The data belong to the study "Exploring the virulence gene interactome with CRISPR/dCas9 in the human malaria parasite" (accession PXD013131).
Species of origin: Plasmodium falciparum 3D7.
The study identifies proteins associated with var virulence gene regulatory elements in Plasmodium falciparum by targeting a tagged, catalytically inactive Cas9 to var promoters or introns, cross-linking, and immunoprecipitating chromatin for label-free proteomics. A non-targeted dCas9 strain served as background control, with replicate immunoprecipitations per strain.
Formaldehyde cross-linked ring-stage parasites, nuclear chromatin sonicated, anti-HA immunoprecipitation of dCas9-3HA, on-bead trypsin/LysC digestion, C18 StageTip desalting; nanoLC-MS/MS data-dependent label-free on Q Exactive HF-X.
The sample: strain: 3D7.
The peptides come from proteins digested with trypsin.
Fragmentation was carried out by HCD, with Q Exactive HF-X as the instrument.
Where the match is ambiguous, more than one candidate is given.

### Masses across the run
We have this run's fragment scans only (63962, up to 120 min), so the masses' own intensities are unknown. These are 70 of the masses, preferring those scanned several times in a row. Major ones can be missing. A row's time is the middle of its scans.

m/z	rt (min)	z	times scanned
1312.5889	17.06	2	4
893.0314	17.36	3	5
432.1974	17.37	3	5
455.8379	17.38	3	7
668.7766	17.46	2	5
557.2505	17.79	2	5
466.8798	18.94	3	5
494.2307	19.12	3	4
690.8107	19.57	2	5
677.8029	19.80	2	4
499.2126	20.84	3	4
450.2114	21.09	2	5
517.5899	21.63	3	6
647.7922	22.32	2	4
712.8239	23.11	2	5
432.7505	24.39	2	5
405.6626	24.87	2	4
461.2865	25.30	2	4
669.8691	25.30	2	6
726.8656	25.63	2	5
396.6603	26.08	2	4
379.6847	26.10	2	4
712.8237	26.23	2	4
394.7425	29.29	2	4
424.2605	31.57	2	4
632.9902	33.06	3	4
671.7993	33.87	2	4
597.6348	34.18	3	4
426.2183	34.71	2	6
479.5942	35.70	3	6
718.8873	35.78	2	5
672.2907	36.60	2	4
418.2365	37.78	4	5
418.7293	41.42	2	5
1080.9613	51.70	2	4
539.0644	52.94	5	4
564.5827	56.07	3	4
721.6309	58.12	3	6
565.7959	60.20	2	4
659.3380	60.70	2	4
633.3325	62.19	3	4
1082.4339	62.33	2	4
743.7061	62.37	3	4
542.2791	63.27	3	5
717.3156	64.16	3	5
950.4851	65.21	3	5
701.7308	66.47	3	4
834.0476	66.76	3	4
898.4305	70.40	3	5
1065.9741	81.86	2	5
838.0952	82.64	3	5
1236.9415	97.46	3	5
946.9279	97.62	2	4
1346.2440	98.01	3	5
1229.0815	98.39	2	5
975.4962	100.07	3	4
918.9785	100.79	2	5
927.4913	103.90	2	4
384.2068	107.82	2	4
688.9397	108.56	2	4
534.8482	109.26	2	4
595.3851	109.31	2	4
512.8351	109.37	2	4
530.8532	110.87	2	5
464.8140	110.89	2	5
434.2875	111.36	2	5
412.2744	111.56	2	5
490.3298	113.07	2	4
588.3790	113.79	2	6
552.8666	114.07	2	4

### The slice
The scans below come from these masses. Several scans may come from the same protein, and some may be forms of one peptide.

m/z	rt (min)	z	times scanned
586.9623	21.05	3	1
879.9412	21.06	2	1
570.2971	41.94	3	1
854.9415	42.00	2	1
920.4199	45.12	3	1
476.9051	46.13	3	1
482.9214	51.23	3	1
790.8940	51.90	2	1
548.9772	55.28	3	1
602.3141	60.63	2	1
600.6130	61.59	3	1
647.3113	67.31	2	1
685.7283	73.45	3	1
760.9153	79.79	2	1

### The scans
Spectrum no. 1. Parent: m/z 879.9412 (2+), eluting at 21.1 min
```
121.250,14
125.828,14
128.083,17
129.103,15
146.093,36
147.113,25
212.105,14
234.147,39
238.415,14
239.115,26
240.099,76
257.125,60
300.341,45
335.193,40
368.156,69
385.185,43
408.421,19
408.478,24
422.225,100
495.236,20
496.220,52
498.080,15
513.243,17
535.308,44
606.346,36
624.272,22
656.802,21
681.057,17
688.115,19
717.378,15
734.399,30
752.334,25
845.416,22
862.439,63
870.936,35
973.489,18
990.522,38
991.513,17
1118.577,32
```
Explained peaks:
| m/z | ion |
|---|---|
| 147.113 | y1 +K |
| 234.147 | y2 +S |
| 335.193 | y3 +T |
| 422.225 | y4 +S |
| 535.308 | y5 +L |
| 606.346 | y6 +A |
| 734.399 | y7 +Q |
| 990.522 | y9 +QQ |
| 1118.577 | y10 +Q |
| 257.125 | b2 +QQ |
| 385.185 | b3 +Q |
| 513.243 | b4 +Q |
| 129.103 | y1-H2O |
| 717.378 | y7-NH3 |
| 973.489 | y9-NH3 |
| 239.115 | b2-H2O |
| 240.099 | b2-NH3 |
| 368.156 | b3-NH3 |
| 495.236 | b4-H2O |
| 496.220 | b4-NH3 |
| 624.272 | b5-NH3 |
| 752.334 | b6-NH3 |
| 870.936 | precursor-H2O(2+) |
Interpretation: QQQQQQQQQALSTSK [secure]
Source protein: Chromodomain-helicase-DNA-binding protein 1 homolog, putative (PF3D7_1023900, Q8IJG6)

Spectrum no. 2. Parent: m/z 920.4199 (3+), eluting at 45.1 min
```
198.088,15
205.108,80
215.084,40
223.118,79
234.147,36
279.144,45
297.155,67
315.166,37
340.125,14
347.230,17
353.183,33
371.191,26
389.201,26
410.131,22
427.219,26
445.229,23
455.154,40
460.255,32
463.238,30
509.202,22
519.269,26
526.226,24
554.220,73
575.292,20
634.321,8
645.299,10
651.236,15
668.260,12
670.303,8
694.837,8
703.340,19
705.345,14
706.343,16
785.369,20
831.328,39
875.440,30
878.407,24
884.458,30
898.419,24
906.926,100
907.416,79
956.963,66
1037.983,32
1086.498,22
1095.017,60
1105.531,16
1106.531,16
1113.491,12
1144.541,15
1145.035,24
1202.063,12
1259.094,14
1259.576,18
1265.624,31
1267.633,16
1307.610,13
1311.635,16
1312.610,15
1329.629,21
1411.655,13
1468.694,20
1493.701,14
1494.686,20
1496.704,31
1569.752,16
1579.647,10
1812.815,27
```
Explained peaks:
| m/z | ion |
|---|---|
| 234.147 | y2 +SK |
| 347.230 | y3 +L |
| 1267.633 | y11 |
| 634.321 | y11(2+) |
| 1411.655 | y13 +GS |
| 706.343 | y13(2+) |
| 1468.694 | y14 +G |
| 1569.752 | y15 +T |
| 785.369 | y15(2+) |
| 878.407 | y17(2+) +GE |
| 1812.815 | y18 +G |
| 906.926 | y18(2+) |
| 1037.983 | y20(2+) +YV |
| 1095.017 | y21(2+) +N |
| 1144.541 | y22(2+) +V |
| 1259.094 | y24(2+) +DN |
| 1579.647 | b16 |
| 898.419 | y18-NH3(2+) |
| 1086.498 | y21-NH3(2+) |
| 1307.610 | y25-NH3(2+) |
| 340.125 | b3-H2O |
| 455.154 | b4-NH3 |
| 554.220 | b5-NH3 |
| 668.260 | b6-NH3 |
| 831.328 | b7-NH3 |
| 1145.035 | y22(2+) isotope |
Interpretation: QNDNVNYVGGETGGSSNGFTREELSK [secure]
Source protein: Chromodomain-helicase-DNA-binding protein 1 homolog, putative (PF3D7_1023900, Q8IJG6)

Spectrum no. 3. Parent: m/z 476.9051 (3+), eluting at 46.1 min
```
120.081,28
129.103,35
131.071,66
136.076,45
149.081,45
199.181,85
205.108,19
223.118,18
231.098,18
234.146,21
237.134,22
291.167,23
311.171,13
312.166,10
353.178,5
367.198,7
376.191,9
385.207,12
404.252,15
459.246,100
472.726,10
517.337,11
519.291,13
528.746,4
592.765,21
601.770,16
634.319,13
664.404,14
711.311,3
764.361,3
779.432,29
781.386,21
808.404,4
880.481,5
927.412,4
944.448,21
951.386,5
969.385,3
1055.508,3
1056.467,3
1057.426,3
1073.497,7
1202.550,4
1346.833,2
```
Explained peaks:
| m/z | ion |
|---|---|
| 234.146 | y2 +SK |
| 519.291 | y4 +RE |
| 634.319 | y5 +D |
| 781.386 | y6 +F |
| 944.448 | y7 +Y |
| 472.726 | y7(2+) |
| 1073.497 | y8 +E |
| 1202.550 | y9 +E |
| 601.770 | y9(2+) |
| 129.103 | y1-H2O |
| 764.361 | y6-NH3 |
| 927.412 | y7-NH3 |
| 1056.467 | y8-NH3 |
| 592.765 | y9-H2O(2+) |
| 199.181 | a2 |
| 120.081 | F immonium |
| 136.076 | Y immonium |
Interpretation: LIEEYFDRESK [secure]
Source protein: Chromodomain-helicase-DNA-binding protein 1 homolog, putative (PF3D7_1023900, Q8IJG6)
Probable co-eluting peptide: ATDFLISGK (2+, m/z 476.26): y3 291.167, y4 404.252, y5 517.337, y6 664.404, y7 779.432, y8 880.481

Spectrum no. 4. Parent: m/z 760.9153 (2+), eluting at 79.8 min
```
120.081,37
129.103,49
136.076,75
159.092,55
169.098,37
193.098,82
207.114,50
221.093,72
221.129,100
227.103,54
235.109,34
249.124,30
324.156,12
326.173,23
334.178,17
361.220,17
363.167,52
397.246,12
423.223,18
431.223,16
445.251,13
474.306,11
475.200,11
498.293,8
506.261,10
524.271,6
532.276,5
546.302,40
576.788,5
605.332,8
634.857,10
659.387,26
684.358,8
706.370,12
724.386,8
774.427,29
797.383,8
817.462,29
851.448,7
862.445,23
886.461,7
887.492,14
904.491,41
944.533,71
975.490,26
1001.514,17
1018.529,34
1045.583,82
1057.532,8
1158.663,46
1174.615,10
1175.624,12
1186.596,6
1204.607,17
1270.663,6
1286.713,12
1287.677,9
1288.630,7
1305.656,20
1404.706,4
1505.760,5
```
Explained peaks:
| m/z | ion |
|---|---|
| 361.220 | y3 +VSR |
| 474.306 | y4 +I |
| 774.427 | y6 +NW |
| 944.533 | y8 +GL |
| 1045.583 | y9 +T |
| 1158.663 | y10 +L |
| 1286.713 | y11 +Q |
| 235.109 | b2 +AY |
| 363.167 | b3 +Q |
| 634.857 | y11-H2O(2+) |
| 207.114 | a2 |
| 506.261 | int(YQLT) |
| 136.076 | Y immonium |
| 159.092 | W immonium |
Interpretation: AYQLTGLNWIVSR [secure]
Source protein: Chromodomain-helicase-DNA-binding protein 1 homolog, putative (PF3D7_1023900, Q8IJG6)

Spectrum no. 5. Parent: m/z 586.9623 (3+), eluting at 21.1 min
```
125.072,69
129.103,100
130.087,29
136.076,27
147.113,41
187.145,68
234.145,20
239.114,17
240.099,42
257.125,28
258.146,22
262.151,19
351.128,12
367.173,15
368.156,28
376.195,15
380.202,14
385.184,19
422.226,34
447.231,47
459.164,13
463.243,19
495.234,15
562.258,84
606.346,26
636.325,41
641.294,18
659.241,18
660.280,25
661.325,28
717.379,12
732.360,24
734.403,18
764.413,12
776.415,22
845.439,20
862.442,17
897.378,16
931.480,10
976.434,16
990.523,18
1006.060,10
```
The same neutral mass as scan 1, in a different charge state and at about the same time. The peaks in common include that scan's b2, b3, y1, y2, y4, y6, y7 and y9.
Explained peaks:
| m/z | ion |
|---|---|
| 147.113 | y1 +K |
| 234.145 | y2 +S |
| 422.226 | y4 +ST |
| 606.346 | y6 +AL |
| 734.403 | y7 +Q |
| 990.523 | y9 +QQ |
| 257.125 | b2 +QQ |
| 385.184 | b3 +Q |
| 129.103 | y1-H2O |
| 130.087 | y1-NH3 |
| 717.379 | y7-NH3 |
| 845.439 | y8-NH3 |
| 239.114 | b2-H2O |
| 240.099 | b2-NH3 |
| 367.173 | b3-H2O |
| 368.156 | b3-NH3 |
| 495.234 | b4-H2O |
Interpretation: QQQQQQQQQALSTSK [secure]
Source protein: Chromodomain-helicase-DNA-binding protein 1 homolog, putative (PF3D7_1023900, Q8IJG6)

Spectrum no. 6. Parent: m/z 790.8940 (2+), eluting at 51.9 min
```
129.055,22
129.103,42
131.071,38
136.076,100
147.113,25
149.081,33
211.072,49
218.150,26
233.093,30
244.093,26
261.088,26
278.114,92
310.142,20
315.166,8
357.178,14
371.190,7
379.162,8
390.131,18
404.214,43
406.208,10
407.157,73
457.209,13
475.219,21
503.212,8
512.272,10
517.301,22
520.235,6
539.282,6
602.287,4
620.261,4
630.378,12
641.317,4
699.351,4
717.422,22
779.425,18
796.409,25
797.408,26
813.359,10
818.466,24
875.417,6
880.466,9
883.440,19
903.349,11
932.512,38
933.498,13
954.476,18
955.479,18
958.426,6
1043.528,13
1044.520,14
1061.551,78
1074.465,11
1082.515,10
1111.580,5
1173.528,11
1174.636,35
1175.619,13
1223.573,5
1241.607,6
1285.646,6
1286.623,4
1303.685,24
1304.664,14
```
Explained peaks:
| m/z | ion |
|---|---|
| 147.113 | y1 +K |
| 218.150 | y2 +A |
| 404.214 | y4 +GE |
| 517.301 | y5 +I |
| 630.378 | y6 +L |
| 717.422 | y7 +S |
| 818.466 | y8 +T |
| 932.512 | y9 +N |
| 1061.551 | y10 +E |
| 1174.636 | y11 +I |
| 1303.685 | y12 +E |
| 278.114 | b2 +YN |
| 407.157 | b3 +E |
| 520.235 | b4 +I |
| 129.103 | y1-H2O |
| 1043.528 | y10-H2O |
| 1044.520 | y10-NH3 |
| 261.088 | b2-NH3 |
| 390.131 | b3-NH3 |
| 503.212 | b4-NH3 |
| 379.162 | a3 |
| 244.093 | int(NE) |
| 357.178 | int(NEI) |
| 136.076 | Y immonium |
Interpretation: YNEIENTSLIGEAK [secure]
Source protein: Chromodomain-helicase-DNA-binding protein 1 homolog, putative (PF3D7_1023900, Q8IJG6)

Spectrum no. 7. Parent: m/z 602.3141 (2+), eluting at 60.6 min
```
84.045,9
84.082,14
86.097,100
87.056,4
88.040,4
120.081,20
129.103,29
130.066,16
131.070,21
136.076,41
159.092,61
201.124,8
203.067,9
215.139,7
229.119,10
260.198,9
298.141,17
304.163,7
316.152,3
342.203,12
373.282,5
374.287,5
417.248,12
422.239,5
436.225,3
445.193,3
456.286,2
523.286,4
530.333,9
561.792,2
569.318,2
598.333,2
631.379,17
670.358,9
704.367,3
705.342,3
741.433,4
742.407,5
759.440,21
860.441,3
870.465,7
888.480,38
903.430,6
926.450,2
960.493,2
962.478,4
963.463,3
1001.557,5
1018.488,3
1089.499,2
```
Explained peaks:
| m/z | ion |
|---|---|
| 304.163 | y2 +ER |
| 417.248 | y3 +L |
| 530.333 | y4 +I |
| 631.379 | y5 +T |
| 759.440 | y6 +Q |
| 888.480 | y7 +E |
| 1001.557 | y8 +I |
| 203.067 | b2 +DS |
| 316.152 | b3 +I |
| 445.193 | b4 +E |
| 741.433 | y6-H2O |
| 742.407 | y6-NH3 |
| 870.465 | y7-H2O |
| 436.225 | y7-NH3(2+) |
| 298.141 | b3-H2O |
| 88.040 | a1 |
| 201.124 | int(SI) |
| 215.139 | int(TI) |
| 456.286 | int(QTIL) |
| 84.045 | E-H2O immonium |
| 86.097 | L/I immonium |
Interpretation: DSIEQTILER [secure]
Source protein: Chromodomain-helicase-DNA-binding protein 1 homolog, putative (PF3D7_1023900, Q8IJG6)

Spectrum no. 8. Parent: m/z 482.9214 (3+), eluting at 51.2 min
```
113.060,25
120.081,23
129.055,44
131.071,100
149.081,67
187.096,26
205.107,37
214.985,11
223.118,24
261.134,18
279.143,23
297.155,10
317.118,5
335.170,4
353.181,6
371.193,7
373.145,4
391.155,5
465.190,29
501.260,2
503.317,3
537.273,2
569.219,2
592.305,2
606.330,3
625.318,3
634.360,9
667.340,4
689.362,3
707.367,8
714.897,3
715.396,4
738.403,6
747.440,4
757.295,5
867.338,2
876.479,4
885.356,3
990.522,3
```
Explained peaks:
| m/z | ion |
|---|---|
| 503.317 | y4 |
| 634.360 | y5 +M |
| 747.440 | y6 +I |
| 876.479 | y7 +E |
| 990.522 | y8 +N |
| 667.340 | y11(2+) +VDE |
Interpretation: IVDENEIMDKIK [probable]
Source protein: Chromodomain-helicase-DNA-binding protein 1 homolog, putative (PF3D7_1023900, Q8IJG6)

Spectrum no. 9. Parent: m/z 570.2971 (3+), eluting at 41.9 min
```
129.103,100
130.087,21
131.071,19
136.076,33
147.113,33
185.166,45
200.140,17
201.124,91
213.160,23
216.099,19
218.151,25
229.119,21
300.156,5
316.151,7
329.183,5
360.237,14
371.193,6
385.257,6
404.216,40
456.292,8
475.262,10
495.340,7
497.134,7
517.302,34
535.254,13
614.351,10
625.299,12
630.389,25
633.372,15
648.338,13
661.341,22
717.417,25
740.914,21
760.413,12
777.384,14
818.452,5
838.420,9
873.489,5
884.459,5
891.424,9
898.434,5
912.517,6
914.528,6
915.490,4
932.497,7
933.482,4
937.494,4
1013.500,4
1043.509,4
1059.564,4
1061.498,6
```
Relative to scan 6, this peptide measures about 128.10 Da heavier. The peaks in common include scan 6's y1, y2, y4, y5, y6 and y7. Shifted by that mass: scan 6's b3 to 535.254 (b4 here), b4 to 648.338 (b5 here).
Explained peaks:
| m/z | ion |
|---|---|
| 147.113 | y1 +K |
| 218.151 | y2 +A |
| 404.216 | y4 +GE |
| 517.302 | y5 +I |
| 630.389 | y6 +L |
| 717.417 | y7 +S |
| 535.254 | b4 |
| 648.338 | b5 +I |
| 777.384 | b6 +E |
| 891.424 | b7 +N |
| 129.103 | y1-H2O |
| 130.087 | y1-NH3 |
| 200.140 | y2-H2O |
| 201.124 | y2-NH3 |
| 329.183 | y3-H2O |
| 915.490 | y9-NH3 |
| 1061.498 | b9-H2O |
| 216.099 | int(NT) |
| 300.156 | int(IGE) |
| 371.193 | int(IGEA) |
| 136.076 | Y immonium |
Interpretation: KYNEIENTSLIGEAK [secure]
Source protein: Chromodomain-helicase-DNA-binding protein 1 homolog, putative (PF3D7_1023900, Q8IJG6)

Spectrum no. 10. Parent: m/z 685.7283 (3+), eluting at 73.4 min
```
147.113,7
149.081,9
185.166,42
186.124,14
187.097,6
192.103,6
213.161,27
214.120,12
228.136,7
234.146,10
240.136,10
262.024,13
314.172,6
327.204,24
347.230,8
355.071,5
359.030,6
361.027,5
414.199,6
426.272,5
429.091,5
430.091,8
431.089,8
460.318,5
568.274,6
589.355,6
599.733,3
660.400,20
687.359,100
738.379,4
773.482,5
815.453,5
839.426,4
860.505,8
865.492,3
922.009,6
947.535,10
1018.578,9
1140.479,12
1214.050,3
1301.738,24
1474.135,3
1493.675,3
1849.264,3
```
Explained peaks:
| m/z | ion |
|---|---|
| 147.113 | y1 +K |
| 234.146 | y2 +S |
| 347.230 | y3 +L |
| 460.318 | y4 +I |
| 589.355 | y5 +E |
| 660.400 | y6 +A |
| 773.482 | y7 +I |
| 860.505 | y8 +S |
| 947.535 | y9 +S |
| 1018.578 | y10 +A |
| 1301.738 | y13 +PSV |
| 815.453 | y16(2+) +AEK |
| 922.009 | y18(2+) +NV |
| 213.161 | b2 +VL |
| 327.204 | b3 +N |
| 426.272 | b4 +V |
| 185.166 | a2 |
| 186.124 | int(NV-CO) |
| 214.120 | int(NV) |
| 228.136 | int(LN) |
| 314.172 | int(IAE) |
| 414.199 | int(NVAE) |
Interpretation: VLNVAEKPSVASSIAEILSK [secure]
Source protein: DNA topoisomerase (PF3D7_1347100, Q8IDM7)

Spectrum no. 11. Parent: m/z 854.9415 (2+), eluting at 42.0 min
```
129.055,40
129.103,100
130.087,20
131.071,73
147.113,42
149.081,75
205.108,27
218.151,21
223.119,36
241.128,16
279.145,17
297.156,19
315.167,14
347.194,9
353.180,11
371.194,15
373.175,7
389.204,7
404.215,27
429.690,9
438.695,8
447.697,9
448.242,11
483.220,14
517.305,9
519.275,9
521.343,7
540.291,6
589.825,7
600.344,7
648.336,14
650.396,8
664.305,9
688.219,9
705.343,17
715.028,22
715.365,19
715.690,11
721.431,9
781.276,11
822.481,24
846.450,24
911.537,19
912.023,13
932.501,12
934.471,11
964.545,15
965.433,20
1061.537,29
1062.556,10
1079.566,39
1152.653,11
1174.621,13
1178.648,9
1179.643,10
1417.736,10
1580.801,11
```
The same neutral mass as scan 9, at another charge and at about the same time. The peaks in common include scan 9's b5, y1, y2, y4 and y5.
Explained peaks:
| m/z | ion |
|---|---|
| 147.113 | y1 +K |
| 218.151 | y2 +A |
| 347.194 | y3 +E |
| 404.215 | y4 +G |
| 517.305 | y5 +I |
| 932.501 | y9 |
| 1061.537 | y10 +E |
| 1174.621 | y11 +I |
| 1417.736 | y13 +NE |
| 1580.801 | y14 +Y |
| 648.336 | b5 |
| 129.103 | y1-H2O |
| 130.087 | y1-NH3 |
| 371.194 | int(IGEA) |
Interpretation: KYNEIENTSLIGEAK [secure]
Source protein: Chromodomain-helicase-DNA-binding protein 1 homolog, putative (PF3D7_1023900, Q8IJG6)

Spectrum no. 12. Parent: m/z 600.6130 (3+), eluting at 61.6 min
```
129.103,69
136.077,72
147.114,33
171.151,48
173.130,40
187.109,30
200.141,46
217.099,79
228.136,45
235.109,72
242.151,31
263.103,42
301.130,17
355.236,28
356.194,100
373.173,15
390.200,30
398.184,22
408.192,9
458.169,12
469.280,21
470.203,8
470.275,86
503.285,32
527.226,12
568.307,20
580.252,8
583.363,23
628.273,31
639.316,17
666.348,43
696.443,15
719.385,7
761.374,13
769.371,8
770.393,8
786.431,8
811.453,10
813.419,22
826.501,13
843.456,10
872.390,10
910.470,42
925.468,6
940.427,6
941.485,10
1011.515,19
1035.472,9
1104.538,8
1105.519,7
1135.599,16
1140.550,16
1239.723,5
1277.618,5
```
Explained peaks:
| m/z | ion |
|---|---|
| 147.114 | y1 +K |
| 390.200 | y3 +NE |
| 503.285 | y4 +L |
| 666.348 | y5 +Y |
| 813.419 | y6 +F |
| 910.470 | y7 +P |
| 1011.515 | y8 +T |
| 1140.550 | y9 +E |
| 1277.618 | y10 +H |
| 639.316 | y10(2+) |
| 769.371 | y12(2+) +PY |
| 263.103 | b2 +FD |
| 129.103 | y1-H2O |
| 373.173 | y3-NH3 |
| 235.109 | a2 |
| 398.184 | int(PYH) |
| 408.192 | int(PFY) |
| 527.226 | int(PYHE) |
| 628.273 | int(PYHET) |
| 136.077 | Y immonium |
Interpretation: FDPYHETPFYLNEK [secure]
Source protein: Chromodomain-helicase-DNA-binding protein 1 homolog, putative (PF3D7_1023900, Q8IJG6)

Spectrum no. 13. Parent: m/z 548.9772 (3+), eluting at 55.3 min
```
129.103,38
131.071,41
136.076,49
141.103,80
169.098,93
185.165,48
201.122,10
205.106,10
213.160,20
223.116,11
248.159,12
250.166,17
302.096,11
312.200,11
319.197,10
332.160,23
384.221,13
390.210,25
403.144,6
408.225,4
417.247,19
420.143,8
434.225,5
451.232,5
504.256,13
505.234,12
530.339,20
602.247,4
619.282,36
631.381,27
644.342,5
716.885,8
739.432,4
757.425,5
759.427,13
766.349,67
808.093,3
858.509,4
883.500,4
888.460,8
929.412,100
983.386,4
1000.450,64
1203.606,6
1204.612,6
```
Relative to scan 7, the neutral mass is about 441.30 Da heavier. Shared peaks include that scan's y3, y4, y5 and y6.
Explained peaks:
| m/z | ion |
|---|---|
| 417.247 | y3 +LER |
| 530.339 | y4 +I |
| 631.381 | y5 +T |
| 759.427 | y6 +Q |
| 1203.606 | y10 |
| 716.885 | y12(2+) +TK |
| 213.160 | b2 +LV |
| 757.425 | y13-H2O(2+) |
| 739.432 | b7-H2O |
| 185.165 | a2 |
| 1204.612 | y10 isotope |
Interpretation: LVTKDSIEQTILER [probable]
Source protein: Chromodomain-helicase-DNA-binding protein 1 homolog, putative (PF3D7_1023900, Q8IJG6)

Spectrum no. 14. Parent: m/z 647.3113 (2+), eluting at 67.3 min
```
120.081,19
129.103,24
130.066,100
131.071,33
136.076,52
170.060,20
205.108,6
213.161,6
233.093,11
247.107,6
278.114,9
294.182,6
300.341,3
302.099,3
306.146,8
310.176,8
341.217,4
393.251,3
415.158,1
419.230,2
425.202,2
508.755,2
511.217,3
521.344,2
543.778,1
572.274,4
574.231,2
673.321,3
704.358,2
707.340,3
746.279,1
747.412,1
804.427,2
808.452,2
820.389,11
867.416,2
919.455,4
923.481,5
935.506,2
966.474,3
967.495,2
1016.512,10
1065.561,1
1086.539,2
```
Explained peaks:
| m/z | ion |
|---|---|
| 310.176 | y2 +YK |
| 425.202 | y3 +D |
| 572.274 | y4 +F |
| 673.321 | y5 +T |
| 820.389 | y6 +F |
| 919.455 | y7 +V |
| 1016.512 | y8 +P |
| 508.755 | y8(2+) |
| 278.114 | b2 +YN |
| 129.103 | y1-H2O |
| 511.217 | int(FTFD) |
| 707.340 | int(PVFTFD) |
| 120.081 | F immonium |
| 136.076 | Y immonium |
Interpretation: YNPVFTFDYK [secure]
Source protein: DNA topoisomerase (PF3D7_1347100, Q8IDM7)

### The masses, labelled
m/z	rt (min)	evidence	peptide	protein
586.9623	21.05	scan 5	QQQQQQQQQALSTSK	Chromodomain-helicase-DNA-binding protein 1 homolog, putative (Q8IJG6)
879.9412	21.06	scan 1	QQQQQQQQQALSTSK	Chromodomain-helicase-DNA-binding protein 1 homolog, putative (Q8IJG6)
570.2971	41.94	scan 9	KYNEIENTSLIGEAK	Chromodomain-helicase-DNA-binding protein 1 homolog, putative (Q8IJG6)
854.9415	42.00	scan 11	KYNEIENTSLIGEAK	Chromodomain-helicase-DNA-binding protein 1 homolog, putative (Q8IJG6)
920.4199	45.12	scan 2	QNDNVNYVGGETGGSSNGFTREELSK	Chromodomain-helicase-DNA-binding protein 1 homolog, putative (Q8IJG6)
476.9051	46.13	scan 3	LIEEYFDRESK	Chromodomain-helicase-DNA-binding protein 1 homolog, putative (Q8IJG6)
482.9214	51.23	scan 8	IVDENEIMDKIK	Chromodomain-helicase-DNA-binding protein 1 homolog, putative (Q8IJG6)
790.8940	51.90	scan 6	YNEIENTSLIGEAK	Chromodomain-helicase-DNA-binding protein 1 homolog, putative (Q8IJG6)
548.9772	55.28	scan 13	LVTKDSIEQTILER	Chromodomain-helicase-DNA-binding protein 1 homolog, putative (Q8IJG6)
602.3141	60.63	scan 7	DSIEQTILER	Chromodomain-helicase-DNA-binding protein 1 homolog, putative (Q8IJG6)
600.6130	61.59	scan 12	FDPYHETPFYLNEK	Chromodomain-helicase-DNA-binding protein 1 homolog, putative (Q8IJG6)
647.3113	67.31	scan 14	YNPVFTFDYK	DNA topoisomerase (Q8IDM7)
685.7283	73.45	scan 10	VLNVAEKPSVASSIAEILSK	DNA topoisomerase (Q8IDM7)
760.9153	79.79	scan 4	AYQLTGLNWIVSR	Chromodomain-helicase-DNA-binding protein 1 homolog, putative (Q8IJG6)

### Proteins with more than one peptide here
- Scans 1, 2, 3, 4, 5, 6, 7, 8, 9, 11, 12 and 13: 10 peptides of Chromodomain-helicase-DNA-binding protein 1 homolog, putative (PF3D7_1023900, Q8IJG6). These scans cover residues 790-804, 1250-1260, 1281-1294, 1298-1310, 1495-1509, 1737-1750, 1769-1794 and 2979-2990 of its 3328 residues.
- Scans 10 and 14: 2 peptides of DNA topoisomerase (PF3D7_1347100, Q8IDM7). These scans cover residues 6-25 and 37-46 of its 710 residues.